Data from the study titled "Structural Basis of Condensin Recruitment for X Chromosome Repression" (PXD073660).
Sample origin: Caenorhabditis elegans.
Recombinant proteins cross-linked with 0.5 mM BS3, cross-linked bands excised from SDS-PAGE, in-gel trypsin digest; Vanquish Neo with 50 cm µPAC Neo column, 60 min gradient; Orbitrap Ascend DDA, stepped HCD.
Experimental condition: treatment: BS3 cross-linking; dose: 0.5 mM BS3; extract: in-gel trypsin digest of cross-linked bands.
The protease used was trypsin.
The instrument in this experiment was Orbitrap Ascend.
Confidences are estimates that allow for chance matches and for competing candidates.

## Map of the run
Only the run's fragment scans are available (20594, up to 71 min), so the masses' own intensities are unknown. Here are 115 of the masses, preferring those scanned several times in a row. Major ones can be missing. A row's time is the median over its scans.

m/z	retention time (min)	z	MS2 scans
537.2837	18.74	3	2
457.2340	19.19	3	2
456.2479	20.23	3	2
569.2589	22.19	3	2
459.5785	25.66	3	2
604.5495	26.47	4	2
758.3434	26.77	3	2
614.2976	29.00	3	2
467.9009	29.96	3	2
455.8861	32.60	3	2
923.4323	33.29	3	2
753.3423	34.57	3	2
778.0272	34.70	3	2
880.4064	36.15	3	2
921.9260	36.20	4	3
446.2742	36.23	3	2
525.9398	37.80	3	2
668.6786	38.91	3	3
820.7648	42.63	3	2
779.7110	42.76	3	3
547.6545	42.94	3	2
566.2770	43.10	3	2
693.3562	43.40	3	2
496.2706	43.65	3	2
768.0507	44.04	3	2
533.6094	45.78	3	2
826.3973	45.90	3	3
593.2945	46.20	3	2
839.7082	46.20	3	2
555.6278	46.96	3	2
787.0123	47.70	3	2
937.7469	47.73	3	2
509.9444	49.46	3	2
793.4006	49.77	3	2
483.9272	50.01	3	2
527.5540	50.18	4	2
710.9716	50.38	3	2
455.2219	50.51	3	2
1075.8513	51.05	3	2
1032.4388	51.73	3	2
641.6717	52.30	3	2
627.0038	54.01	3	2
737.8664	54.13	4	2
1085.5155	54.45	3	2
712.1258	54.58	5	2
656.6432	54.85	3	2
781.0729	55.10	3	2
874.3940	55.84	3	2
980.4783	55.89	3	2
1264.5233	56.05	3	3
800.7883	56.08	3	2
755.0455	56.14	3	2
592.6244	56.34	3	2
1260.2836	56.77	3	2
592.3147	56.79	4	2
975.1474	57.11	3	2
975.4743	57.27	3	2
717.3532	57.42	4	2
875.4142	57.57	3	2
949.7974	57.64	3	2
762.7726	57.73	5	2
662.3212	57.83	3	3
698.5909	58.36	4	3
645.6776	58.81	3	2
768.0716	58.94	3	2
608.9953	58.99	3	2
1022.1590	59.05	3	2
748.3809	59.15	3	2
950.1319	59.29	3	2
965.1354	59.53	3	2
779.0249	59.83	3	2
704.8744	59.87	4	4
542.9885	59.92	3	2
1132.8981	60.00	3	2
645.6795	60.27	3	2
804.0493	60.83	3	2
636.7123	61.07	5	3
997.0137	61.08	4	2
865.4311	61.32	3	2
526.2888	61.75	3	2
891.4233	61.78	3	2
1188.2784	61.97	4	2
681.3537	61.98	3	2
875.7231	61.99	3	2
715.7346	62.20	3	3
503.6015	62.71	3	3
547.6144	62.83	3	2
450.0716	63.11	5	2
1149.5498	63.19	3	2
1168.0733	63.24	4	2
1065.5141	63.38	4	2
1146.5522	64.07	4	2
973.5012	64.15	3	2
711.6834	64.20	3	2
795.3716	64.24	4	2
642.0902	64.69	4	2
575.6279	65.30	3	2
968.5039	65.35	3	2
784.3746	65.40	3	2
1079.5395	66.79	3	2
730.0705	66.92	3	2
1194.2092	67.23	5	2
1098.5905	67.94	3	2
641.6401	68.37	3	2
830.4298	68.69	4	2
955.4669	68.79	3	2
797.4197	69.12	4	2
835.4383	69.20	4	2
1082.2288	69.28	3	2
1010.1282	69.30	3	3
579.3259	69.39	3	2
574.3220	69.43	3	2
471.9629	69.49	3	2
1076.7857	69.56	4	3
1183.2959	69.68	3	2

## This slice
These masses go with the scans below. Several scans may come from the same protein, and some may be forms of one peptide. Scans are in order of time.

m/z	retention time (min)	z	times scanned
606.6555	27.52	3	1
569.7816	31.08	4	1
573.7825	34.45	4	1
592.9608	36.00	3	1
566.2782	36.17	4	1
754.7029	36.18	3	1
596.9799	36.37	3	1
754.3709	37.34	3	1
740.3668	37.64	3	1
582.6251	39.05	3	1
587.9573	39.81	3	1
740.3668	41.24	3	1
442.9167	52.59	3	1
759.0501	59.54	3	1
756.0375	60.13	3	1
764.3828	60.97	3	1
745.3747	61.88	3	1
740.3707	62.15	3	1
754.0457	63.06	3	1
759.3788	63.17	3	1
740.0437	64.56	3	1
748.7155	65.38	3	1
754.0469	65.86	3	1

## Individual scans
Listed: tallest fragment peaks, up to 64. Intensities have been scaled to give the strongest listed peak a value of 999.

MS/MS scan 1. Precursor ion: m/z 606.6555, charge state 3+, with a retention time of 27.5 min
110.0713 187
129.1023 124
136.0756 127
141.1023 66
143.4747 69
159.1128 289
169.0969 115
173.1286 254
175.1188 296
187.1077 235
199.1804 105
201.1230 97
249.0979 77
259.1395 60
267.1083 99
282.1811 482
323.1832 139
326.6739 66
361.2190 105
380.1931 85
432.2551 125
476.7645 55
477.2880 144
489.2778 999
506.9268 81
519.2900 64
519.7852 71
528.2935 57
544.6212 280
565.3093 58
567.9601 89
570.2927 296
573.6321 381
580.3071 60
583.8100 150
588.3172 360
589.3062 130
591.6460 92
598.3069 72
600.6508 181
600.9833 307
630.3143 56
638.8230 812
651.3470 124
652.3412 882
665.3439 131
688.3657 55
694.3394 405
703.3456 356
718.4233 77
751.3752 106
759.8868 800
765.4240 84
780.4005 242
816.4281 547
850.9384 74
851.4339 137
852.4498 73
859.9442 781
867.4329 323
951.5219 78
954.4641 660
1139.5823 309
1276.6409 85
Matches:
1) VSLLEHK[+57.0215]SSQYGASVR (confidence 90%)
From: Chromosome condensation protein dpy-27 (dpy-27, P48996)
Labelled peaks:
| m/z | ion |
|---|---|
| 110.0713 | imm H |
| 136.0756 | imm Y |
| 159.1128 | a2+ |
| 169.0969 | b2-H2O+ |
| 173.1286 | int SL-CO |
| 175.1188 | y1+ |
| 187.1077 | b2+ |
| 201.1230 | int SL |
| 249.0979 | int EH-H2O |
| 267.1083 | int EH |
| 282.1811 | b3-H2O+ |
| 323.1832 | int HK[+57.0215] |
| 326.6739 | y6++ |
| 361.2190 | y3+ |
| 380.1931 | int LEH |
| 432.2551 | y4+ |
| 489.2778 | y5+ |
| 506.9268 | y13+++ |
| 519.7852 | b9++ |
| 544.6212 | y14+++ |
| 565.3093 | int LEHK[+57.0215] |
| 570.2927 | y10++ |
| 573.6321 | y15+++ |
| 583.8100 | b10++ |
| 600.6508 | precursor-H2O+++ |
| 600.9833 | precursor-NH3+++ |
| 630.3143 | y11-NH3++ |
| 638.8230 | y11++ |
| 652.3412 | y6+ |
| 665.3439 | b11++ |
| 694.3394 | y12-H2O++ |
| 703.3456 | y12++ |
| 751.3752 | y13-NH3++ |
| 759.8868 | y13++ |
| 780.4005 | y7+ |
| 816.4281 | y14++ |
| 850.9384 | y15-H2O++ |
| 851.4339 | y15-NH3++ |
| 859.9442 | y15++ |
| 867.4329 | y8+ |
| 951.5219 | b8+ |
| 954.4641 | y9+ |
| 1139.5823 | y10+ |
| 1276.6409 | y11+ |

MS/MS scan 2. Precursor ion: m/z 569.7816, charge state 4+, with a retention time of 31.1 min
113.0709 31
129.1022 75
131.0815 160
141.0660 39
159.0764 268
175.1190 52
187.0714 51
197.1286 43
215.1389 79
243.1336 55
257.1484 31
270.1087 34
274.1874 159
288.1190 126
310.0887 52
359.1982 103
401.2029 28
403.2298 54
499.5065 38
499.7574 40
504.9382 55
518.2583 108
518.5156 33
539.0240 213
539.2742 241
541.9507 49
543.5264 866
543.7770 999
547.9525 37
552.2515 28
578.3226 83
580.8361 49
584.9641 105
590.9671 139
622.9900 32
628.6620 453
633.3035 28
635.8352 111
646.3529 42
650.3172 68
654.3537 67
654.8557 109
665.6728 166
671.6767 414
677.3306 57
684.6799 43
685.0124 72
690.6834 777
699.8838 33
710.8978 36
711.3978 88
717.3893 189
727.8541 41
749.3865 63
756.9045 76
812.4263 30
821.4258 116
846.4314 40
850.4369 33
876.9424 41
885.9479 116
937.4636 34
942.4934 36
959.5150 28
Matches: unassigned

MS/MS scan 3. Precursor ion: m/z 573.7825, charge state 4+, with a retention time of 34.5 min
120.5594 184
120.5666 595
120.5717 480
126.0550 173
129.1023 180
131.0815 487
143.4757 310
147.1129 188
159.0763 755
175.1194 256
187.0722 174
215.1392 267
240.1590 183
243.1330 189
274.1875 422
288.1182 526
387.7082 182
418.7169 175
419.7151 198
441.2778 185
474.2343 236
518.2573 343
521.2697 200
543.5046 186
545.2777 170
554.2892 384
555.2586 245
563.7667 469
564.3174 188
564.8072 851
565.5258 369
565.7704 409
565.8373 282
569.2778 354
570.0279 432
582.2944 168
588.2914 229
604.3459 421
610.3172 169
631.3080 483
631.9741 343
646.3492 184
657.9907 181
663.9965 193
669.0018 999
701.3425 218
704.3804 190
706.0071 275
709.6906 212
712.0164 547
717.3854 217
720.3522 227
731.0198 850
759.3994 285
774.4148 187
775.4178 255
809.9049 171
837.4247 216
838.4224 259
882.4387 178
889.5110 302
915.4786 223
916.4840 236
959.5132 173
Matches:
1) TGELEENK[+57.0215]DIM[+15.9949]LEAKDEVR (confidence 30%)
2) TGELEENKD[+57.0215]IM[+15.9949]LEAKDEVR (confidence 15%)
3) TGELE[+57.0215]ENKDIM[+15.9949]LEAKDEVR (confidence 10%)
4) TGELEE[+57.0215]NKDIM[+15.9949]LEAKDEVR (confidence 10%)
The doubt is over which residue is modified.
From: Chromosome condensation protein dpy-27 (dpy-27, P48996), if the peptide is right
Labelled peaks for the first candidate:
| m/z | ion |
|---|---|
| 131.0815 | a2+ |
| 159.0763 | b2+ |
| 175.1194 | y1+ |
| 274.1875 | y2+ |
| 288.1182 | b3+ |
| 518.2573 | y4+ |
| 545.2777 | y13+++ |
| 569.2778 | precursor-H2O++++ |
| 588.2914 | y14+++ |
| 610.3172 | y10++ |
| 631.3080 | y15+++ |
| 646.3492 | y5+ |
| 669.0018 | y16+++ |
| 712.0164 | y17+++ |
| 717.3854 | y6+ |
| 731.0198 | y18+++ |
| 959.5132 | y8+ |

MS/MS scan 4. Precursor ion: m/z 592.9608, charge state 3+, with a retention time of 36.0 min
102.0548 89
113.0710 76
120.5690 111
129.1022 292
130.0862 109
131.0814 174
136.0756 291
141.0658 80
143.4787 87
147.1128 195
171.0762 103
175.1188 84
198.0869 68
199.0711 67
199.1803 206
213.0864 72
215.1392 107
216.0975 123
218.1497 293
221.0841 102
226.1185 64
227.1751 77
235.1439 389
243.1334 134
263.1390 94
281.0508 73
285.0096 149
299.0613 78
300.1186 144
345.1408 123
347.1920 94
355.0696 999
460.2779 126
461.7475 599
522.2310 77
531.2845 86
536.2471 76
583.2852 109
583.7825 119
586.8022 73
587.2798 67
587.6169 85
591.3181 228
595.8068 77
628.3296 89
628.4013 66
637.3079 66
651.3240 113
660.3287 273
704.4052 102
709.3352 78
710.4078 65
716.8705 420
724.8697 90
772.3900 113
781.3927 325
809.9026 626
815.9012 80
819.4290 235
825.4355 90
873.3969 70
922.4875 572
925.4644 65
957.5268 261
Matches:
1) [+57.0215]-TGELEENKDIMLEAK (confidence 80%)
From: Chromosome condensation protein dpy-27 (dpy-27, P48996), if the peptide is right
Labelled peaks:
| m/z | ion |
|---|---|
| 102.0548 | imm E |
| 129.1022 | y1-H2O+ |
| 130.0862 | y1-NH3+ |
| 131.0814 | a1+ |
| 147.1128 | y1+ |
| 198.0869 | b2-H2O+ |
| 216.0975 | b2+ |
| 218.1497 | y2+ |
| 345.1408 | b3+ |
| 347.1920 | y3+ |
| 460.2779 | y4+ |
| 531.2845 | y9++ |
| 586.8022 | y10-H2O++ |
| 587.2798 | precursor-NH3+++ |
| 587.6169 | precursor-NH3+++ M+1 |
| 591.3181 | y5+ |
| 595.8068 | y10++ |
| 651.3240 | y11-H2O++ |
| 660.3287 | y11++ |
| 704.4052 | y6+ |
| 716.8705 | y12++ |
| 772.3900 | y13-H2O++ |
| 781.3927 | y13++ |
| 809.9026 | y14++ |
| 819.4290 | y7+ |

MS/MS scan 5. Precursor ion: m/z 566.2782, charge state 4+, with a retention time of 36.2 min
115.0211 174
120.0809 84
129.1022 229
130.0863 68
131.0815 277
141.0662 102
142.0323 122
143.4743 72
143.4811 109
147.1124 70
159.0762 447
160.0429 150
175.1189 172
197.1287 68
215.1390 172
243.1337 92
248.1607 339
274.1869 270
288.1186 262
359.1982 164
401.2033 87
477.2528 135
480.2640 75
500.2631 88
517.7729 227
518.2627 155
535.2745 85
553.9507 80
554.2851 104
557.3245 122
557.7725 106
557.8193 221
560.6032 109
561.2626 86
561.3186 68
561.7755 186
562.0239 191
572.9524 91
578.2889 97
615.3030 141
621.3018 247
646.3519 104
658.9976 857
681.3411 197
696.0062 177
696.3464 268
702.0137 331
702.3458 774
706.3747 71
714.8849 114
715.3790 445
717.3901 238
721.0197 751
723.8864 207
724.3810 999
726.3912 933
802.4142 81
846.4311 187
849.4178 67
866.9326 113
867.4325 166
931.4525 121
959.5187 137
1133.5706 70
Matches: not identified

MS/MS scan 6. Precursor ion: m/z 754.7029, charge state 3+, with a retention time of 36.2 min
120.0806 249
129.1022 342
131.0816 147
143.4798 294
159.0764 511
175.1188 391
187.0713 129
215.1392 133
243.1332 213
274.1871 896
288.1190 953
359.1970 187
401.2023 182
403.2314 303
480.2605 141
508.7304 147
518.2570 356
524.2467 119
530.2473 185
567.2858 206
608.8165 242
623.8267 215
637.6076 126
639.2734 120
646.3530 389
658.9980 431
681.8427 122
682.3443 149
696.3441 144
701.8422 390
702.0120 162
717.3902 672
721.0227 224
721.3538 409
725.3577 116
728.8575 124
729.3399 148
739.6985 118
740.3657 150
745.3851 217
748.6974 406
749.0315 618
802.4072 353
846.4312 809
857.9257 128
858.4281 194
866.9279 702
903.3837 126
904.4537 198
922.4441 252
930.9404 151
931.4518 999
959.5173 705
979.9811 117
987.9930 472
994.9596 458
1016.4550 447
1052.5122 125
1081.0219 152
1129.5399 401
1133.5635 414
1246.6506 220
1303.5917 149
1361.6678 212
Matches: unassigned

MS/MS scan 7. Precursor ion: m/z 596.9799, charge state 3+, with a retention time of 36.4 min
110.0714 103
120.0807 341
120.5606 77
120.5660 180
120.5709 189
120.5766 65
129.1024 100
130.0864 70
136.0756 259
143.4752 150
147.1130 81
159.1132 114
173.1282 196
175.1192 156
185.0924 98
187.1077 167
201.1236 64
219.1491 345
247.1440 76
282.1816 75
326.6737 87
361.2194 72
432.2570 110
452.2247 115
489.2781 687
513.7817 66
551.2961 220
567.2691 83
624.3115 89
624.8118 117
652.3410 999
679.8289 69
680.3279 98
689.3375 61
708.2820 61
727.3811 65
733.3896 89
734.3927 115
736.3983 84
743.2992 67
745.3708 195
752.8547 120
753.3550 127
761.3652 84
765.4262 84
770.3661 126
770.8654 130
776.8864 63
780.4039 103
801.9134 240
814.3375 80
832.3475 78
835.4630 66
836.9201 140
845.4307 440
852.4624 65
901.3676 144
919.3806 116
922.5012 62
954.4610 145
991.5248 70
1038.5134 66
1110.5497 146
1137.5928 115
Relative to scan 1, the neutral mass is about 29.03 Da lighter. The peaks in common include that scan's y1+, y3+, y4+, y5+, y6+, y6++, y7+ and y9+. Moved by the same mass, divided by the ion's charge: that scan's b8+ to 922.5012, y10+ to 1110.5497, y11++ to 624.3115, y13++ to 745.3708, y14++ to 801.9134.
Matches:
1) VSLLEHK[+27.9949]SSQYGASVR (confidence 90%)
From: Chromosome condensation protein dpy-27 (dpy-27, P48996)
Labelled peaks:
| m/z | ion |
|---|---|
| 110.0714 | imm H |
| 136.0756 | imm Y |
| 159.1132 | a2+ |
| 173.1282 | int SL-CO |
| 175.1192 | y1+ |
| 187.1077 | b2+ |
| 201.1236 | int SL |
| 282.1816 | b3-H2O+ |
| 326.6737 | y6++ |
| 361.2194 | y3+ |
| 432.2570 | y4+ |
| 489.2781 | y5+ |
| 624.3115 | y11++ |
| 624.8118 | y11++ M+1 |
| 652.3410 | y6+ |
| 679.8289 | y12-H2O++ |
| 680.3279 | y12-NH3++ |
| 745.3708 | y13++ |
| 780.4039 | y7+ |
| 801.9134 | y14++ |
| 835.4630 | b7+ |
| 836.9201 | y15-NH3++ |
| 845.4307 | y15++ |
| 922.5012 | b8+ |
| 954.4610 | y9+ |
| 991.5248 | b9-H2O+ |
| 1110.5497 | y10+ |
| 1137.5928 | b10+ |

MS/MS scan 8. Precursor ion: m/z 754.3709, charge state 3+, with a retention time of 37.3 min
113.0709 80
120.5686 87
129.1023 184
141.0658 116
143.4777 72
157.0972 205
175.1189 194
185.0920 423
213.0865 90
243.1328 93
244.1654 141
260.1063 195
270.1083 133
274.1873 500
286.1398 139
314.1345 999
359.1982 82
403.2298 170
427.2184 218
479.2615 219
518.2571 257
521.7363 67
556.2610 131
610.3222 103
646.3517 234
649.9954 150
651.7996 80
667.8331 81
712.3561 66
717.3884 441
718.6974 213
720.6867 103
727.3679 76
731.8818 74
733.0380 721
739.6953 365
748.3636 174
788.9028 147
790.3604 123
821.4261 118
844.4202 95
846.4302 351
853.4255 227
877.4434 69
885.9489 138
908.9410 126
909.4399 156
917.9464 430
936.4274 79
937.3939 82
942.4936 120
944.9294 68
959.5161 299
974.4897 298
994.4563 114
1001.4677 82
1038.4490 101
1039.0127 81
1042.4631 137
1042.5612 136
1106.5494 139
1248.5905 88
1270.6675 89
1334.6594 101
Matches:
1) [+26.0157]-TGELEENKDIM[+15.9949]LEAKDEVR (confidence 90%)
From: Chromosome condensation protein dpy-27 (dpy-27, P48996)
Labelled peaks:
| m/z | ion |
|---|---|
| 157.0972 | a2+ |
| 175.1189 | y1+ |
| 185.0920 | b2+ |
| 243.1328 | int EL |
| 274.1873 | y2+ |
| 286.1398 | a3+ |
| 314.1345 | b3+ |
| 359.1982 | y6++ |
| 403.2298 | y3+ |
| 427.2184 | b4+ |
| 518.2571 | y4+ |
| 521.7363 | b9++ |
| 556.2610 | b5+ |
| 610.3222 | y10++ |
| 646.3517 | y5+ |
| 649.9954 | y16+++ |
| 651.7996 | b11++ |
| 667.8331 | y11++ |
| 717.3884 | y6+ |
| 731.8818 | y12++ |
| 733.0380 | precursor-CH4SO+++ |
| 748.3636 | precursor-H2O+++ |
| 788.9028 | y13++ |
| 821.4261 | y14-CH4SO++ |
| 844.4202 | y14-H2O++ |
| 846.4302 | y7+ |
| 853.4255 | y14++ |
| 885.9489 | y15-CH4SO++ |
| 908.9410 | y15-H2O++ |
| 909.4399 | y15-H2O++ M+1 |
| 917.9464 | y15++ |
| 942.4936 | y8-NH3+ |
| 959.5161 | y8+ |
| 974.4897 | y16++ |
| 994.4563 | b17++ |
| 1039.0127 | y17++ |
| 1042.4631 | b9+ |
| 1106.5494 | y9+ |
| 1270.6675 | y11-CH4SO+ |
| 1334.6594 | y11+ |

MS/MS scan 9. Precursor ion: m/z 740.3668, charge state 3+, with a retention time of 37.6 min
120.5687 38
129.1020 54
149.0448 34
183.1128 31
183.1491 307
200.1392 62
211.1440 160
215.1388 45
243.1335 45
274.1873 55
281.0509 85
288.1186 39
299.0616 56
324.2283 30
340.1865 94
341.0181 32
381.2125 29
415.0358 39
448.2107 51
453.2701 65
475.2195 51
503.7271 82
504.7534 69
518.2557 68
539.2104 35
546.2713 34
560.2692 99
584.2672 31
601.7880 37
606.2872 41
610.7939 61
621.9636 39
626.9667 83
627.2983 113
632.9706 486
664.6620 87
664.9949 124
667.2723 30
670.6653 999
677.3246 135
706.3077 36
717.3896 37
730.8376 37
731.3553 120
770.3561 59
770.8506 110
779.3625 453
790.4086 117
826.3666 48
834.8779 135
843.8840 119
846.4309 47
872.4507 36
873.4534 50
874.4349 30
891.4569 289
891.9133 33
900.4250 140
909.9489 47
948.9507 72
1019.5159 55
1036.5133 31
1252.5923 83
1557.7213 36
Compared with scan 8, the neutral mass is about 42.01 Da lighter. Recurring here: scan 8's y2+, y4+, y6+ and y7+.
Matches:
1) TGELEENKDIMLEAKDEVR (confidence 90%)
From: Chromosome condensation protein dpy-27 (dpy-27, P48996)
Labelled peaks:
| m/z | ion |
|---|---|
| 274.1873 | y2+ |
| 288.1186 | b3+ |
| 518.2557 | y4+ |
| 717.3896 | y6+ |
| 846.4309 | y7+ |
| 900.4250 | b16-NH3++ |
| 909.9489 | y15++ |

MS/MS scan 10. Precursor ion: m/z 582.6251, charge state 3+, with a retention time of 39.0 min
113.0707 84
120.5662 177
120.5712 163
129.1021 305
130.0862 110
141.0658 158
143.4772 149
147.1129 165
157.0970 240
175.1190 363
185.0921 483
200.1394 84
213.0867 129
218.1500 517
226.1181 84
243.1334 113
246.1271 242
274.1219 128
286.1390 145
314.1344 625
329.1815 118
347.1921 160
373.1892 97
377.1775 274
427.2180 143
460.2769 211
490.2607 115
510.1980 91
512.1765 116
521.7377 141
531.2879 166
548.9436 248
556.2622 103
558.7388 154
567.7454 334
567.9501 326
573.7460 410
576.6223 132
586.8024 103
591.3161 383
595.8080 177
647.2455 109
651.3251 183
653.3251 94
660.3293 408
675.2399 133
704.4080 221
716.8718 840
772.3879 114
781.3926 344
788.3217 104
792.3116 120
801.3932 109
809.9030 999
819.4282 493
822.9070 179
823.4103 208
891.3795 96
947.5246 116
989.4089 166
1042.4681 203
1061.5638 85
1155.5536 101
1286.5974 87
Compared with scan 8, the neutral mass is about 515.24 Da lighter. Shared peaks include that scan's b2+, b3+, b4+, b5+, b9+ and b9++. Moved by the same mass, divided by the ion's charge: scan 8's y9+ to 591.3161 (y5+ here), y11+ to 819.4282 (y7+ here), y13++ to 531.2879 (y9++ here), y14++ to 595.8080 (y10++ here), y15++ to 660.3293 (y11++ here).
Matches:
1) [+26.0157]-TGELEENKDIMLEAK (confidence 80%)
From: Chromosome condensation protein dpy-27 (dpy-27, P48996), if the peptide is right
Labelled peaks:
| m/z | ion |
|---|---|
| 129.1021 | y1-H2O+ |
| 130.0862 | y1-NH3+ |
| 147.1129 | y1+ |
| 157.0970 | a2+ |
| 185.0921 | b2+ |
| 200.1394 | y2-H2O+ |
| 218.1500 | y2+ |
| 243.1334 | int EL |
| 286.1390 | a3+ |
| 314.1344 | b3+ |
| 329.1815 | y3-H2O+ |
| 347.1921 | y3+ |
| 427.2180 | b4+ |
| 460.2769 | y4+ |
| 521.7377 | b9++ |
| 531.2879 | y9++ |
| 556.2622 | b5+ |
| 576.6223 | precursor-H2O+++ |
| 586.8024 | y10-H2O++ |
| 591.3161 | y5+ |
| 595.8080 | y10++ |
| 651.3251 | y11-H2O++ |
| 660.3293 | y11++ |
| 704.4080 | y6+ |
| 716.8718 | y12++ |
| 772.3879 | y13-H2O++ |
| 781.3926 | y13++ |
| 801.3932 | y14-NH3++ |
| 809.9030 | y14++ |
| 819.4282 | y7+ |
| 947.5246 | y8+ |
| 1042.4681 | b9+ |
| 1061.5638 | y9+ |
| 1155.5536 | b10+ |
| 1286.5974 | b11+ |

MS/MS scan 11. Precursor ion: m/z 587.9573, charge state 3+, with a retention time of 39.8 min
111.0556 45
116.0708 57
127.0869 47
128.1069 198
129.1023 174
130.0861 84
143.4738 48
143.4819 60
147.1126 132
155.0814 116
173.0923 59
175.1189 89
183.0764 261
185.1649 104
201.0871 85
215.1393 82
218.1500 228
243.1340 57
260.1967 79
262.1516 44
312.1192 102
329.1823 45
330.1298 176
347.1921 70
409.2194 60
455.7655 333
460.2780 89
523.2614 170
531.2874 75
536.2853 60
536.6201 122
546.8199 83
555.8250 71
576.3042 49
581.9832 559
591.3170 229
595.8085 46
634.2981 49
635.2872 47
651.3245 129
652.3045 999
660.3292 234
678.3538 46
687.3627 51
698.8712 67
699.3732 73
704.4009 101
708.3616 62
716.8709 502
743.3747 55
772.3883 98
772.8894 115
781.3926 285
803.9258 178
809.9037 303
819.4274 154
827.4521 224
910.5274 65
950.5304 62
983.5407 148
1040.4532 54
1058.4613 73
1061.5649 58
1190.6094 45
Compared with scan 8, this peptide measures about 499.24 Da lighter. Shifted by that mass: that scan's y5+ to 147.1126 (y1+ here), y6+ to 218.1500 (y2+ here), y7+ to 347.1921 (y3+ here), y8+ to 460.2780 (y4+ here).
Matches:
1) [+42.0106]-TGELEENKDIMLEAK (confidence 80%)
From: Chromosome condensation protein dpy-27 (dpy-27, P48996), if the peptide is right
Labelled peaks:
| m/z | ion |
|---|---|
| 116.0708 | a1+ |
| 129.1023 | y1-H2O+ |
| 130.0861 | y1-NH3+ |
| 147.1126 | y1+ |
| 173.0923 | a2+ |
| 183.0764 | b2-H2O+ |
| 201.0871 | b2+ |
| 215.1393 | int EL-CO |
| 218.1500 | y2+ |
| 243.1340 | int EL |
| 312.1192 | b3-H2O+ |
| 329.1823 | y3-H2O+ |
| 330.1298 | b3+ |
| 347.1921 | y3+ |
| 460.2780 | y4+ |
| 531.2874 | y9++ |
| 591.3170 | y5+ |
| 595.8085 | y10++ |
| 651.3245 | y11-H2O++ |
| 660.3292 | y11++ |
| 704.4009 | y6+ |
| 708.3616 | y12-NH3++ |
| 716.8709 | y12++ |
| 772.3883 | y13-H2O++ |
| 772.8894 | y13-H2O++ M+1 |
| 781.3926 | y13++ |
| 809.9037 | y14++ |
| 819.4274 | y7+ |
| 1040.4532 | b9-H2O+ |
| 1058.4613 | b9+ |
| 1061.5649 | y9+ |
| 1190.6094 | y10+ |

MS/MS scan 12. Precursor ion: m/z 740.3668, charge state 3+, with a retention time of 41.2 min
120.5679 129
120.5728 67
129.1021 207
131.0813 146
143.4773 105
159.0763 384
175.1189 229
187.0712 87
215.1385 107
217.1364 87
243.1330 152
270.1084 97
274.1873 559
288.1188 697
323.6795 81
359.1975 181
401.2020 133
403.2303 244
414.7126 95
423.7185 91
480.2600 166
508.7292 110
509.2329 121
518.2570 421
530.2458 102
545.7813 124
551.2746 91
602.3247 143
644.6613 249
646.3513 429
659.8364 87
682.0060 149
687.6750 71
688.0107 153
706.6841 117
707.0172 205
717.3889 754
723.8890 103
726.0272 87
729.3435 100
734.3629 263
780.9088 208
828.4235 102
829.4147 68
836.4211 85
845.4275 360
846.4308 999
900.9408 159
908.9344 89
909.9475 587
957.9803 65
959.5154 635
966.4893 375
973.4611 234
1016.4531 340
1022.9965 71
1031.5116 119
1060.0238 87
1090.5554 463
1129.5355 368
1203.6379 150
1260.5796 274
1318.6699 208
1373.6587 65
The same precursor as scan 9, but 4 min later. The peaks in common include scan 9's b3+, y2+, y4+, y6+, y7+ and y15++.
Matches:
1) TGELEENKDIMLEAKDEVR (confidence 99%)
From: Chromosome condensation protein dpy-27 (dpy-27, P48996)
Labelled peaks:
| m/z | ion |
|---|---|
| 131.0813 | a2+ |
| 159.0763 | b2+ |
| 175.1189 | y1+ |
| 187.0712 | int GE |
| 215.1385 | int EL-CO |
| 243.1330 | int EL |
| 270.1084 | b3-H2O+ |
| 274.1873 | y2+ |
| 288.1188 | b3+ |
| 323.6795 | y5++ |
| 359.1975 | y6++ |
| 401.2020 | b4+ |
| 403.2303 | y3+ |
| 414.7126 | y7-H2O++ |
| 423.7185 | y7++ |
| 480.2600 | y8++ |
| 508.7292 | b9++ |
| 509.2329 | b9++ M+1 |
| 518.2570 | y4+ |
| 530.2458 | b5+ |
| 545.7813 | y9++ |
| 602.3247 | y10++ |
| 644.6613 | y16+++ |
| 646.3513 | y5+ |
| 659.8364 | y11++ |
| 687.6750 | y17+++ |
| 688.0107 | y17+++ M+1 |
| 706.6841 | y18+++ |
| 707.0172 | y18+++ M+1 |
| 717.3889 | y6+ |
| 723.8890 | y12++ |
| 734.3629 | precursor-H2O+++ |
| 780.9088 | y13++ |
| 828.4235 | y7-H2O+ |
| 836.4211 | y14-H2O++ |
| 845.4275 | y14++ |
| 846.4308 | y7+ |
| 900.9408 | y15-H2O++ |
| 908.9344 | b16++ |
| 909.9475 | y15++ |
| 957.9803 | y16-NH3++ |
| 959.5154 | y8+ |
| 966.4893 | y16++ |
| 973.4611 | b17++ |
| 1016.4531 | b9+ |
| 1022.9965 | b18++ |
| 1090.5554 | y9+ |
| 1129.5355 | b10+ |
| 1203.6379 | y10+ |
| 1260.5796 | b11+ |
| 1318.6699 | y11+ |
| 1373.6587 | b12+ |

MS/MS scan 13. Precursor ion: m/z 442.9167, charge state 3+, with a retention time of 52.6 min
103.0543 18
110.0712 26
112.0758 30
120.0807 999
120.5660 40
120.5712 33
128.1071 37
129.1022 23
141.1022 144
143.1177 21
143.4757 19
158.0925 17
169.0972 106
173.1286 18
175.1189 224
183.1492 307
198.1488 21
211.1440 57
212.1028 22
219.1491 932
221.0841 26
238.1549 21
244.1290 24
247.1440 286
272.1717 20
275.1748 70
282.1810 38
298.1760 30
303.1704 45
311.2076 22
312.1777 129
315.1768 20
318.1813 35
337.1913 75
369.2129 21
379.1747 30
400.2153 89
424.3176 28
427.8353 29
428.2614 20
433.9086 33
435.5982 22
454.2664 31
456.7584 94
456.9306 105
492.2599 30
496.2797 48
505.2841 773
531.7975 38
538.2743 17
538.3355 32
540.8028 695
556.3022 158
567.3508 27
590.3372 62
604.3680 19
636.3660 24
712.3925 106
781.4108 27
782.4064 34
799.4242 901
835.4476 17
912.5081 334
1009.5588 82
Matches:
1) FVAPISK[+27.9949]LMHR (confidence 90%)
From: Chromosome condensation protein dpy-27 (dpy-27, P48996)
Labelled peaks:
| m/z | ion |
|---|---|
| 110.0712 | imm H |
| 120.0807 | imm F |
| 141.1022 | int AP-CO |
| 158.0925 | y1-NH3+ |
| 169.0972 | int AP |
| 175.1189 | y1+ |
| 183.1492 | int PI-CO |
| 211.1440 | int PI |
| 219.1491 | a2+ |
| 244.1290 | int SK[+27.9949] |
| 247.1440 | b2+ |
| 282.1810 | int API |
| 298.1760 | int PIS |
| 312.1777 | y2+ |
| 318.1813 | b3+ |
| 337.1913 | y8+++ |
| 369.2129 | int APIS |
| 400.2153 | y6++ |
| 454.2664 | int PISK[+27.9949] |
| 456.7584 | y7++ |
| 496.2797 | y8-H2O++ |
| 505.2841 | y8++ |
| 531.7975 | y9-H2O++ |
| 540.8028 | y9++ |
| 556.3022 | y4+ |
| 567.3508 | int PISK[+27.9949]L |
| 590.3372 | y10++ |
| 712.3925 | y5+ |
| 781.4108 | y6-H2O+ |
| 799.4242 | y6+ |
| 912.5081 | y7+ |
| 1009.5588 | y8+ |

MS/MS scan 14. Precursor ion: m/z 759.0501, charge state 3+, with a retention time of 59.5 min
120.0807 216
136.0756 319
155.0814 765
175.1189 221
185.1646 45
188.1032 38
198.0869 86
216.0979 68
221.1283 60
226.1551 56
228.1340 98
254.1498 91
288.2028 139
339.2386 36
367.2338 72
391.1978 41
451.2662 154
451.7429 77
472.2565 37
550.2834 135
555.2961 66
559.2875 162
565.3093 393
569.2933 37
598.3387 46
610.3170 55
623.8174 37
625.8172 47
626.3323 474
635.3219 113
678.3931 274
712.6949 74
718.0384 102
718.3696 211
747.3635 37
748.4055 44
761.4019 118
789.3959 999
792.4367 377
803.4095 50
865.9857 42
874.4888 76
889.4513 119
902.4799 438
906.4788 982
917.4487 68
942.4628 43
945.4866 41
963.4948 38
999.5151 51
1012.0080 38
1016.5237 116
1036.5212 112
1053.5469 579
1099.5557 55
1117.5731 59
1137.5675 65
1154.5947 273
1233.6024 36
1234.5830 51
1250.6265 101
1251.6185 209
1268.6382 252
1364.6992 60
Matches:
1) [+57.0215]-AMVIGMAYLNTFNNLNYLR (confidence 45%)
2) AMVIGM[+57.0215]AYLNTFNNLNYLR (confidence 10%)
3) AM[+57.0215]VIGMAYLNTFNNLNYLR (confidence 5%)
The doubt is over which residue is modified.
From: Chromosome condensation protein dpy-27 (dpy-27, P48996), if the peptide is right
Labelled peaks for the first candidate:
| m/z | ion |
|---|---|
| 120.0807 | imm F |
| 136.0756 | imm Y |
| 175.1189 | y1+ |
| 188.1032 | int NT-CO |
| 198.0869 | int NT-H2O |
| 216.0979 | int NT |
| 228.1340 | int LN |
| 288.2028 | y2+ |
| 391.1978 | int YLN |
| 451.2662 | y3+ |
| 472.2565 | b4+ |
| 565.3093 | y4+ |
| 569.2933 | y9-NH3++ |
| 625.8172 | y10-H2O++ |
| 678.3931 | y5+ |
| 792.4367 | y6+ |
| 889.4513 | y7-NH3+ |
| 906.4788 | y7+ |
| 999.5151 | y17-H2O++ |
| 1036.5212 | y8-NH3+ |
| 1053.5469 | y8+ |
| 1137.5675 | y9-NH3+ |
| 1154.5947 | y9+ |
| 1250.6265 | y10-H2O+ |
| 1251.6185 | y10-NH3+ |
| 1268.6382 | y10+ |
| 1364.6992 | y11-NH3+ |

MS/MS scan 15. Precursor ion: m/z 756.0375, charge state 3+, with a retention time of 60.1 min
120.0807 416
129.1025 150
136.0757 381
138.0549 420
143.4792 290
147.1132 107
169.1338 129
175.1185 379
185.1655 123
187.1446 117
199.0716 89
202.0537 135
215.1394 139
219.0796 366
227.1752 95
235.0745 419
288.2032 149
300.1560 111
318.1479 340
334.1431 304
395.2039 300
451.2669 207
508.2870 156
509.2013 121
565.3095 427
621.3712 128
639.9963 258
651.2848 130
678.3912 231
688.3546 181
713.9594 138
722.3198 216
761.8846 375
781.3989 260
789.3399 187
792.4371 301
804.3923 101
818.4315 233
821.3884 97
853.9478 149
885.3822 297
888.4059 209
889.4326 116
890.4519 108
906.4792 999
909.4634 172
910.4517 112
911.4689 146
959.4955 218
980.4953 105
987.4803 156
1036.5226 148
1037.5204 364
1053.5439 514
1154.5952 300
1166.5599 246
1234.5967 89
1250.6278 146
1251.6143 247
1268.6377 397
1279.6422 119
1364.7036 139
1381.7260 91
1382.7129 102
Matches:
1) AM[+31.9898]VIGM[+15.9949]AYLNTFNNLNYLR (confidence 90%)
From: Chromosome condensation protein dpy-27 (dpy-27, P48996)
Labelled peaks:
| m/z | ion |
|---|---|
| 120.0807 | imm F |
| 136.0757 | imm Y |
| 175.1185 | y1+ |
| 219.0796 | int M[+15.9949]A |
| 235.0745 | b2+ |
| 288.2032 | y2+ |
| 318.1479 | int IGM[+15.9949] |
| 334.1431 | b3+ |
| 451.2669 | y3+ |
| 565.3095 | y4+ |
| 651.2848 | b6+ |
| 678.3912 | y5+ |
| 722.3198 | b7+ |
| 792.4371 | y6+ |
| 821.3884 | b8-CH4SO+ |
| 885.3822 | b8+ |
| 906.4792 | y7+ |
| 910.4517 | y15++ |
| 1036.5226 | y8-NH3+ |
| 1053.5439 | y8+ |
| 1154.5952 | y9+ |
| 1250.6278 | y10-H2O+ |
| 1251.6143 | y10-NH3+ |
| 1268.6377 | y10+ |
| 1364.7036 | y11-NH3+ |
| 1381.7260 | y11+ |

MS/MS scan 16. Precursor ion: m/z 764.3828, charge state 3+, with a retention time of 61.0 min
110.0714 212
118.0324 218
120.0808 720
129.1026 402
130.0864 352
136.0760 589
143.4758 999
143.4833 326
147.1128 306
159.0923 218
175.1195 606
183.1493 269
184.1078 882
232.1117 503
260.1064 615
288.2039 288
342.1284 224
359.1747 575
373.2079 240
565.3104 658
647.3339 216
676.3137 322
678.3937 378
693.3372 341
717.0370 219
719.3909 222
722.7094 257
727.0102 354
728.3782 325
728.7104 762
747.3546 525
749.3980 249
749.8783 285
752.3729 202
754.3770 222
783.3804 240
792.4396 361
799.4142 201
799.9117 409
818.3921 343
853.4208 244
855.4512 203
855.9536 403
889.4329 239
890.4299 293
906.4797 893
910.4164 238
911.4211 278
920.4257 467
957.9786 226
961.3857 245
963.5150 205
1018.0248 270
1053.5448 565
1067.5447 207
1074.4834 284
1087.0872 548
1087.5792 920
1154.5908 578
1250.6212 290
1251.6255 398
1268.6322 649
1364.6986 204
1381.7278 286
Compared with scan 15, this peptide measures about 25.04 Da heavier. Recurring here: scan 15's y4+, y5+, y6+, y7+, y8+, y9+, y10+ and y11+. Shifted by that mass: scan 15's b2+ to 260.1064, b3+ to 359.1747, b6+ to 676.3137, b7+ to 747.3546, b8+ to 910.4164.
Matches:
1) [+57.0215]-AMVIGM[+15.9949]AYLNTFNNLNYLR (confidence 55%)
2) AM[+57.0215]VIGM[+15.9949]AYLNTFNNLNYLR (confidence 15%)
The doubt is over which residue is modified.
From: Chromosome condensation protein dpy-27 (dpy-27, P48996), if the peptide is right
Labelled peaks for the first candidate:
| m/z | ion |
|---|---|
| 120.0808 | imm F |
| 136.0760 | imm Y |
| 175.1195 | y1+ |
| 232.1117 | a2+ |
| 260.1064 | b2+ |
| 288.2039 | y2+ |
| 359.1747 | b3+ |
| 565.3104 | y4+ |
| 676.3137 | b6+ |
| 678.3937 | y5+ |
| 747.3546 | b7+ |
| 792.4396 | y6+ |
| 799.4142 | y13-H2O++ |
| 799.9117 | y13-NH3++ |
| 906.4797 | y7+ |
| 910.4164 | b8+ |
| 957.9786 | y16-H2O++ |
| 1053.5448 | y8+ |
| 1154.5908 | y9+ |
| 1250.6212 | y10-H2O+ |
| 1251.6255 | y10-NH3+ |
| 1268.6322 | y10+ |
| 1364.6986 | y11-NH3+ |
| 1381.7278 | y11+ |

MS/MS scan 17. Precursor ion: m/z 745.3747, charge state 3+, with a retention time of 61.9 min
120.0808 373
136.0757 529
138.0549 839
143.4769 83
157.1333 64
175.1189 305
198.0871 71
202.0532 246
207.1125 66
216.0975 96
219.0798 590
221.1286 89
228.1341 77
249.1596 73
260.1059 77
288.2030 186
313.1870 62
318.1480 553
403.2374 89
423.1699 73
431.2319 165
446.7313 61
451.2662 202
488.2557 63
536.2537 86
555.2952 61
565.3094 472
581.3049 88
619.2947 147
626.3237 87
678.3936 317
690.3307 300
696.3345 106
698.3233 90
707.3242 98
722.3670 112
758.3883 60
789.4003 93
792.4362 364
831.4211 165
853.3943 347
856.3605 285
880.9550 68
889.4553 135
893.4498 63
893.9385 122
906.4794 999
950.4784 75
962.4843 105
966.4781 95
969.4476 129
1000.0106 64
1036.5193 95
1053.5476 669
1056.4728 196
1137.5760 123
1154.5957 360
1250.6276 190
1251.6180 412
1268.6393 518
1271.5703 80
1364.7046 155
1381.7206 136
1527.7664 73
Compared with scan 15, the neutral mass is about 31.99 Da lighter. Shared peaks include scan 15's y4+, y5+, y6+, y7+, y8+, y9+, y10+ and y11+. Moved by the same mass: scan 15's b6+ to 619.2947, b7+ to 690.3307, b8+ to 853.3943.
Matches:
1) AM[+15.9949]VIGMAYLNTFNNLNYLR (confidence 99%)
From: Chromosome condensation protein dpy-27 (dpy-27, P48996)
Labelled peaks:
| m/z | ion |
|---|---|
| 120.0808 | imm F |
| 136.0757 | imm Y |
| 175.1189 | y1+ |
| 198.0871 | int NT-H2O |
| 216.0975 | int NT |
| 219.0798 | b2+ |
| 228.1341 | int LN |
| 260.1059 | int GMA |
| 288.2030 | y2+ |
| 318.1480 | b3+ |
| 403.2374 | a4+ |
| 423.1699 | int GMAY |
| 431.2319 | b4+ |
| 451.2662 | y3+ |
| 488.2557 | b5+ |
| 555.2952 | b6-CH4SO+ |
| 565.3094 | y4+ |
| 619.2947 | b6+ |
| 678.3936 | y5+ |
| 690.3307 | b7+ |
| 789.4003 | b8-CH4SO+ |
| 792.4362 | y6+ |
| 853.3943 | b8+ |
| 889.4553 | y7-NH3+ |
| 893.9385 | y15-NH3++ |
| 906.4794 | y7+ |
| 950.4784 | y16-NH3++ |
| 966.4781 | b9+ |
| 1000.0106 | y17-NH3++ |
| 1036.5193 | y8-NH3+ |
| 1053.5476 | y8+ |
| 1137.5760 | y9-NH3+ |
| 1154.5957 | y9+ |
| 1250.6276 | y10-H2O+ |
| 1251.6180 | y10-NH3+ |
| 1268.6393 | y10+ |
| 1364.7046 | y11-NH3+ |
| 1381.7206 | y11+ |
| 1527.7664 | y12-NH3+ |

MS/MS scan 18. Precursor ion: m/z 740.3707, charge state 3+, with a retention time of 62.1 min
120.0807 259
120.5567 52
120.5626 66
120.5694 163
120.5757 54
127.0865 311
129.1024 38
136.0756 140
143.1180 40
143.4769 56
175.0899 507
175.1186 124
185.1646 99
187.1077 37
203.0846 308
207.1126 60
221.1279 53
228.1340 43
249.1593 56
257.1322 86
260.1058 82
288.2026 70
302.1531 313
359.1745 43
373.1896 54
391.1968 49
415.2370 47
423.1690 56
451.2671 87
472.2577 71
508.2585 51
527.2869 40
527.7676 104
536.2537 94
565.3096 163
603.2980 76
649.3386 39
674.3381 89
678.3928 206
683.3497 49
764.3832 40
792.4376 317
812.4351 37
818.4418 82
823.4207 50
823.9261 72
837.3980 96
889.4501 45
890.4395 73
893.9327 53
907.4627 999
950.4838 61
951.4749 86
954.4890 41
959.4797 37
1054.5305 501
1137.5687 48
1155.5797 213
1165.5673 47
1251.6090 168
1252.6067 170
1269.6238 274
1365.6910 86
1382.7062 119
Compared with scan 17, the neutral mass is about 15.01 Da lighter. Recurring here: scan 17's y1+, y2+, y3+, y4+, y5+ and y6+.
Matches:
1) AMVIGMAYLNTFN[+0.9840]NLNYLR (confidence 98%)
From: Chromosome condensation protein dpy-27 (dpy-27, P48996)
Labelled peaks:
| m/z | ion |
|---|---|
| 120.0807 | imm F |
| 136.0756 | imm Y |
| 175.0899 | a2+ |
| 175.1186 | y1+ |
| 203.0846 | b2+ |
| 228.1340 | int LN |
| 260.1058 | int GMA |
| 288.2026 | y2+ |
| 302.1531 | b3+ |
| 373.1896 | int IGMA |
| 391.1968 | int YLN |
| 415.2370 | b4+ |
| 423.1690 | int GMAY |
| 451.2671 | y3+ |
| 472.2577 | b5+ |
| 527.7676 | y8++ |
| 565.3096 | y4+ |
| 603.2980 | b6+ |
| 674.3381 | b7+ |
| 678.3928 | y5+ |
| 683.3497 | y11-NH3++ |
| 764.3832 | y12-H2O++ |
| 792.4376 | y6+ |
| 837.3980 | b8+ |
| 890.4395 | y7-NH3+ |
| 893.9327 | y15-H2O++ |
| 907.4627 | y7+ |
| 950.4838 | b9+ |
| 959.4797 | y16++ |
| 1054.5305 | y8+ |
| 1137.5687 | y9-H2O+ |
| 1155.5797 | y9+ |
| 1165.5673 | b11+ |
| 1251.6090 | y10-H2O+ |
| 1252.6067 | y10-H2O+ M+1 |
| 1269.6238 | y10+ |
| 1365.6910 | y11-NH3+ |
| 1382.7062 | y11+ |

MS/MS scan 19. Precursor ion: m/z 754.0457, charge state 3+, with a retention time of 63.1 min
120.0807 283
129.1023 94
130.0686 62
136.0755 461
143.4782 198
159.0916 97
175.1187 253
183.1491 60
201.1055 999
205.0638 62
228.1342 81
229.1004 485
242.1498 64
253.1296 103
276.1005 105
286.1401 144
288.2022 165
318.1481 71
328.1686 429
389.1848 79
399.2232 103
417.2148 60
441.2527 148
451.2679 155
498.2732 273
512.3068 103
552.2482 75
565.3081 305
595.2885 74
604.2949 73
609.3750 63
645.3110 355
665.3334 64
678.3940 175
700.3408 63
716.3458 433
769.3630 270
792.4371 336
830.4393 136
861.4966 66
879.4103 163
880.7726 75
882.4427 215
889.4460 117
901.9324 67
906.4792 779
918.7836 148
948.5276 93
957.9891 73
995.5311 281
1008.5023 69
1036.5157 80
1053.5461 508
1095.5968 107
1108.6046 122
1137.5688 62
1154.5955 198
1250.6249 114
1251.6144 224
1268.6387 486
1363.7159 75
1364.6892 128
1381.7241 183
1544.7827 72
Compared with scan 17, the neutral mass is about 26.01 Da heavier. Shared peaks include that scan's y4+, y5+, y6+, y7+, y8+, y9+, y10+ and y11+. Shifted by that mass: that scan's b6+ to 645.3110, b7+ to 716.3458, b8+ to 879.4103.
Matches:
1) [+26.0157]-AMVIGM[+15.9949]AYLNTFNNLNYLR (confidence 90%)
From: Chromosome condensation protein dpy-27 (dpy-27, P48996)
Labelled peaks:
| m/z | ion |
|---|---|
| 120.0807 | imm F |
| 136.0755 | imm Y |
| 175.1187 | y1+ |
| 201.1055 | a2+ |
| 205.0638 | int GM[+15.9949] |
| 228.1342 | int LN |
| 229.1004 | b2+ |
| 276.1005 | int GM[+15.9949]A |
| 288.2022 | y2+ |
| 318.1481 | int IGM[+15.9949] |
| 328.1686 | b3+ |
| 389.1848 | int IGM[+15.9949]A |
| 417.2148 | int VIGM[+15.9949] |
| 441.2527 | b4+ |
| 451.2679 | y3+ |
| 498.2732 | b5+ |
| 565.3081 | y4+ |
| 645.3110 | b6+ |
| 678.3940 | y5+ |
| 716.3458 | b7+ |
| 792.4371 | y6+ |
| 879.4103 | b8+ |
| 889.4460 | y7-NH3+ |
| 901.9324 | y15-NH3++ |
| 906.4792 | y7+ |
| 1036.5157 | y8-NH3+ |
| 1053.5461 | y8+ |
| 1137.5688 | y9-NH3+ |
| 1154.5955 | y9+ |
| 1250.6249 | y10-H2O+ |
| 1251.6144 | y10-NH3+ |
| 1268.6387 | y10+ |
| 1363.7159 | y11-H2O+ |
| 1364.6892 | y11-NH3+ |
| 1381.7241 | y11+ |
| 1544.7827 | y12+ |

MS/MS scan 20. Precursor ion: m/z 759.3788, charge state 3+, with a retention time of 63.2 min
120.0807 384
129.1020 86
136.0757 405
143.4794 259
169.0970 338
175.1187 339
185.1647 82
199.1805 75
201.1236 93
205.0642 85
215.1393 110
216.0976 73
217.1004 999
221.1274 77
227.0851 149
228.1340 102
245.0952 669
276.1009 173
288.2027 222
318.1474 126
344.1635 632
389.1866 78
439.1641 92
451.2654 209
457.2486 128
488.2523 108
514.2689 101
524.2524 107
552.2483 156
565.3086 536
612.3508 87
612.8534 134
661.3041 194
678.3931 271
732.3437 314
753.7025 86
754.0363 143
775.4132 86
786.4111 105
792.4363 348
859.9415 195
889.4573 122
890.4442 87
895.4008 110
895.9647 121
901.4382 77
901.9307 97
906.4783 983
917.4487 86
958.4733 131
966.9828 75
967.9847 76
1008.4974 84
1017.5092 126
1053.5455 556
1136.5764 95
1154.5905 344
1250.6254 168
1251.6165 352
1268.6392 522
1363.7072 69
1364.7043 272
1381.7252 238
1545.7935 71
Compared with scan 17, the neutral mass is about 42.01 Da heavier. Recurring here: that scan's y4+, y5+, y6+, y7+, y8+, y9+, y10+ and y11+. Moved by the same mass: that scan's b6+ to 661.3041, b7+ to 732.3437, b8+ to 895.4008, b9+ to 1008.4974.
Matches:
1) [+42.0106]-AMVIGM[+15.9949]AYLNTFNNLNYLR (confidence 85%)
From: Chromosome condensation protein dpy-27 (dpy-27, P48996)
Labelled peaks:
| m/z | ion |
|---|---|
| 120.0807 | imm F |
| 136.0757 | imm Y |
| 175.1187 | y1+ |
| 205.0642 | int GM[+15.9949] |
| 216.0976 | int NT |
| 217.1004 | a2+ |
| 227.0851 | b2-H2O+ |
| 228.1340 | int LN |
| 245.0952 | b2+ |
| 276.1009 | int GM[+15.9949]A |
| 288.2027 | y2+ |
| 318.1474 | int IGM[+15.9949] |
| 344.1635 | b3+ |
| 389.1866 | int IGM[+15.9949]A |
| 439.1641 | int GM[+15.9949]AY |
| 451.2654 | y3+ |
| 457.2486 | b4+ |
| 514.2689 | b5+ |
| 565.3086 | y4+ |
| 661.3041 | b6+ |
| 678.3931 | y5+ |
| 732.3437 | b7+ |
| 753.7025 | precursor-NH3+++ |
| 754.0363 | precursor-NH3+++ M+1 |
| 775.4132 | y6-NH3+ |
| 792.4363 | y6+ |
| 889.4573 | y7-NH3+ |
| 895.4008 | b8+ |
| 901.4382 | y15-H2O++ |
| 901.9307 | y15-NH3++ |
| 906.4783 | y7+ |
| 958.4733 | y16-NH3++ |
| 966.9828 | y16++ |
| 1008.4974 | b9+ |
| 1053.5455 | y8+ |
| 1136.5764 | y9-H2O+ |
| 1154.5905 | y9+ |
| 1250.6254 | y10-H2O+ |
| 1251.6165 | y10-NH3+ |
| 1268.6392 | y10+ |
| 1363.7072 | y11-H2O+ |
| 1364.7043 | y11-NH3+ |
| 1381.7252 | y11+ |

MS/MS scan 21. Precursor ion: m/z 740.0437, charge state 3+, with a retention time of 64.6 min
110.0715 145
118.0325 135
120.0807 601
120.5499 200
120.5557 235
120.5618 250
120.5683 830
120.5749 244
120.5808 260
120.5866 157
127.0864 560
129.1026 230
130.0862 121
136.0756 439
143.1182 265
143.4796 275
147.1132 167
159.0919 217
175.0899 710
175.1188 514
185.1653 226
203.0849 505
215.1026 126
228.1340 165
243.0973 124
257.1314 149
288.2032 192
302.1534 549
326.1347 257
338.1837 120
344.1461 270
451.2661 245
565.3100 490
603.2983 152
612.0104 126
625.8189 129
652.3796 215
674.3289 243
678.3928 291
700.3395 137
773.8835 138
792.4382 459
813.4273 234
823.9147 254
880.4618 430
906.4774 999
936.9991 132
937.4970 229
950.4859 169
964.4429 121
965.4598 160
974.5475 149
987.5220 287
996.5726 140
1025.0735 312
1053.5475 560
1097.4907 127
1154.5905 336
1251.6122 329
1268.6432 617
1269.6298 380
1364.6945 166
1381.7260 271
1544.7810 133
Relative to scan 18, this peptide measures about 0.98 Da lighter. The peaks in common include scan 18's b7+, b9+, y1+, y2+, y3+, y4+, y5+ and y6+. Moved by the same mass: scan 18's y7+ to 906.4774, y8+ to 1053.5475, y9+ to 1154.5905, y10+ to 1268.6432, y11+ to 1381.7260.
Matches:
1) AMVIGMAYLNTFNNLNYLR (confidence 99%)
From: Chromosome condensation protein dpy-27 (dpy-27, P48996)
Labelled peaks:
| m/z | ion |
|---|---|
| 120.0807 | imm F |
| 136.0756 | imm Y |
| 175.0899 | a2+ |
| 175.1188 | y1+ |
| 203.0849 | b2+ |
| 228.1340 | int LN |
| 288.2032 | y2+ |
| 302.1534 | b3+ |
| 451.2661 | y3+ |
| 565.3100 | y4+ |
| 603.2983 | b6+ |
| 625.8189 | y10-H2O++ |
| 674.3289 | b7+ |
| 678.3928 | y5+ |
| 792.4382 | y6+ |
| 906.4774 | y7+ |
| 950.4859 | b9+ |
| 1053.5475 | y8+ |
| 1154.5905 | y9+ |
| 1251.6122 | y10-NH3+ |
| 1268.6432 | y10+ |
| 1364.6945 | y11-NH3+ |
| 1381.7260 | y11+ |
| 1544.7810 | y12+ |

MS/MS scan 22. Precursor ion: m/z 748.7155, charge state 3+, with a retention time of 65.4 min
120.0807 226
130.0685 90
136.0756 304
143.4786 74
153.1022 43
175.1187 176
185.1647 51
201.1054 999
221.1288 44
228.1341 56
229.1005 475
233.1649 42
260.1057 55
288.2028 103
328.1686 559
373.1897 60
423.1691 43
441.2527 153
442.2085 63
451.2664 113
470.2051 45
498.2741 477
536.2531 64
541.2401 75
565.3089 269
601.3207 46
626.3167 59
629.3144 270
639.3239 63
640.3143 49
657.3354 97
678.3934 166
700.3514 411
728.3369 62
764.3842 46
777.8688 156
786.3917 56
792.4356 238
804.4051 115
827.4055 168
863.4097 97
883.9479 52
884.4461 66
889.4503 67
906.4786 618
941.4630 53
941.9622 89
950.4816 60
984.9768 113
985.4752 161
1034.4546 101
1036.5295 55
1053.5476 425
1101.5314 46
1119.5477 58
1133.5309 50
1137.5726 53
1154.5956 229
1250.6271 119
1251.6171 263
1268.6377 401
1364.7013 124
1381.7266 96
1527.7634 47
Relative to scan 19, the neutral mass is about 15.99 Da lighter. The peaks in common include that scan's y4+, y5+, y6+, y7+, y8+, y9+, y10+ and y11+. Moved by the same mass: that scan's b6+ to 629.3144, b7+ to 700.3514, b8+ to 863.4097.
Matches:
1) [+26.0157]-AMVIGMAYLNTFNNLNYLR (confidence 90%)
From: Chromosome condensation protein dpy-27 (dpy-27, P48996)
Labelled peaks:
| m/z | ion |
|---|---|
| 120.0807 | imm F |
| 136.0756 | imm Y |
| 175.1187 | y1+ |
| 201.1054 | a2+ |
| 228.1341 | int LN |
| 229.1005 | b2+ |
| 260.1057 | int GMA |
| 288.2028 | y2+ |
| 328.1686 | b3+ |
| 373.1897 | int IGMA |
| 423.1691 | int GMAY |
| 441.2527 | b4+ |
| 451.2664 | y3+ |
| 498.2741 | b5+ |
| 565.3089 | y4+ |
| 601.3207 | a6+ |
| 629.3144 | b6+ |
| 678.3934 | y5+ |
| 700.3514 | b7+ |
| 764.3842 | y12-NH3++ |
| 792.4356 | y6+ |
| 863.4097 | b8+ |
| 889.4503 | y7-NH3+ |
| 906.4786 | y7+ |
| 950.4816 | y16-NH3++ |
| 1036.5295 | y8-NH3+ |
| 1053.5476 | y8+ |
| 1137.5726 | y9-NH3+ |
| 1154.5956 | y9+ |
| 1250.6271 | y10-H2O+ |
| 1251.6171 | y10-NH3+ |
| 1268.6377 | y10+ |
| 1364.7013 | y11-NH3+ |
| 1381.7266 | y11+ |
| 1527.7634 | y12-NH3+ |

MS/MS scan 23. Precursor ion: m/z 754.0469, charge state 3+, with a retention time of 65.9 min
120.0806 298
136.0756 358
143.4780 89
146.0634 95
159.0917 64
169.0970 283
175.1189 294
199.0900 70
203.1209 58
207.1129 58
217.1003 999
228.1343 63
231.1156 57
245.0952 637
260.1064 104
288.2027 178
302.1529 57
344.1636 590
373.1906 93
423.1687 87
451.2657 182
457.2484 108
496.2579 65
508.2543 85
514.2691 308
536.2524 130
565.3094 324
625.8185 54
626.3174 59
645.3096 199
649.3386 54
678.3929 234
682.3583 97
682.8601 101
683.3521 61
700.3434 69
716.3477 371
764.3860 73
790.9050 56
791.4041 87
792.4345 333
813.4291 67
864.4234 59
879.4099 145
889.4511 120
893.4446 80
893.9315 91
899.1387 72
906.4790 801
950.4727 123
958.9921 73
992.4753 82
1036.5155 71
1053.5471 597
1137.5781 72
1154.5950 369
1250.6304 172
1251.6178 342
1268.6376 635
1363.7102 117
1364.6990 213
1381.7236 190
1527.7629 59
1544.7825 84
Same precursor as scan 19, but 3 min later. A modification may sit on another residue here, which would move the fragments between the two sites. Shared peaks include that scan's y5+, y6+, y7+, y8+, y9+, y10+, y11+ and y12+.
Matches:
1) [+26.0157]-AM[+15.9949]VIGMAYLNTFNNLNYLR (confidence 90%)
From: Chromosome condensation protein dpy-27 (dpy-27, P48996)
Labelled peaks:
| m/z | ion |
|---|---|
| 120.0806 | imm F |
| 136.0756 | imm Y |
| 175.1189 | y1+ |
| 217.1003 | a2+ |
| 228.1343 | int LN |
| 245.0952 | b2+ |
| 260.1064 | int GMA |
| 288.2027 | y2+ |
| 302.1529 | int IGM |
| 344.1636 | b3+ |
| 373.1906 | int IGMA |
| 423.1687 | int GMAY |
| 451.2657 | y3+ |
| 457.2484 | b4+ |
| 496.2579 | b5-H2O+ |
| 514.2691 | b5+ |
| 565.3094 | y4+ |
| 625.8185 | y10-H2O++ |
| 626.3174 | y10-H2O++ M+1 |
| 645.3096 | b6+ |
| 678.3929 | y5+ |
| 682.3583 | y11-H2O++ |
| 682.8601 | y11-H2O++ M+1 |
| 716.3477 | b7+ |
| 764.3860 | y12-NH3++ |
| 792.4345 | y6+ |
| 879.4099 | b8+ |
| 889.4511 | y7-NH3+ |
| 893.4446 | y15-H2O++ |
| 893.9315 | y15-NH3++ |
| 906.4790 | y7+ |
| 950.4727 | y16-NH3++ |
| 958.9921 | y16++ |
| 1036.5155 | y8-NH3+ |
| 1053.5471 | y8+ |
| 1137.5781 | y9-NH3+ |
| 1154.5950 | y9+ |
| 1250.6304 | y10-H2O+ |
| 1251.6178 | y10-NH3+ |
| 1268.6376 | y10+ |
| 1363.7102 | y11-H2O+ |
| 1364.6990 | y11-NH3+ |
| 1381.7236 | y11+ |
| 1527.7629 | y12-NH3+ |
| 1544.7825 | y12+ |

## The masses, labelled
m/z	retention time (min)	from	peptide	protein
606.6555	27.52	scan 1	VSLLEHK[+57.0215]SSQYGASVR	dpy-27
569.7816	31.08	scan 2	unassigned	-
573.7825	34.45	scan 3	TGELEENK[+57.0215]DIM[+15.9949]LEAKDEVR (only a guess)	dpy-27, if the peptide is right
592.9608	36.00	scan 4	[+57.0215]-TGELEENKDIMLEAK (uncertain)	dpy-27, if the peptide is right
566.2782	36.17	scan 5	unassigned	-
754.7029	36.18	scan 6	unassigned	-
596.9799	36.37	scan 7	VSLLEHK[+27.9949]SSQYGASVR	dpy-27
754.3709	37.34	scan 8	[+26.0157]-TGELEENKDIM[+15.9949]LEAKDEVR	dpy-27
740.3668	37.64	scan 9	TGELEENKDIMLEAKDEVR	dpy-27
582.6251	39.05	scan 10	[+26.0157]-TGELEENKDIMLEAK (uncertain)	dpy-27, if the peptide is right
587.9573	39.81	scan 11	[+42.0106]-TGELEENKDIMLEAK (uncertain)	dpy-27, if the peptide is right
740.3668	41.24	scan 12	TGELEENKDIMLEAKDEVR	dpy-27
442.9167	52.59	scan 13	FVAPISK[+27.9949]LMHR	dpy-27
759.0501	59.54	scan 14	[+57.0215]-AMVIGMAYLNTFNNLNYLR (only a guess)	dpy-27, if the peptide is right
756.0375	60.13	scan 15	AM[+31.9898]VIGM[+15.9949]AYLNTFNNLNYLR	dpy-27
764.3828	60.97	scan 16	[+57.0215]-AMVIGM[+15.9949]AYLNTFNNLNYLR (uncertain)	dpy-27, if the peptide is right
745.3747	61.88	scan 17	AM[+15.9949]VIGMAYLNTFNNLNYLR	dpy-27
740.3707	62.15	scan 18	AMVIGMAYLNTFN[+0.9840]NLNYLR	dpy-27
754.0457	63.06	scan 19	[+26.0157]-AMVIGM[+15.9949]AYLNTFNNLNYLR	dpy-27
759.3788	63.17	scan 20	[+42.0106]-AMVIGM[+15.9949]AYLNTFNNLNYLR	dpy-27
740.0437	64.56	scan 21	AMVIGMAYLNTFNNLNYLR	dpy-27
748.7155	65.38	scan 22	[+26.0157]-AMVIGMAYLNTFNNLNYLR	dpy-27
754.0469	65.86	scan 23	[+26.0157]-AM[+15.9949]VIGMAYLNTFNNLNYLR	dpy-27

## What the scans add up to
- Scans 1, 7, 8, 9, 12, 13, 15, 17, 18, 19, 20, 21, 22 and 23: 4 peptides of Chromosome condensation protein dpy-27 (dpy-27, P48996). These scans cover residues 272-298, 310-328 and 354-372 of its 1469 residues. Scans 3, 4, 10, 11, 14 and 16 may belong here too.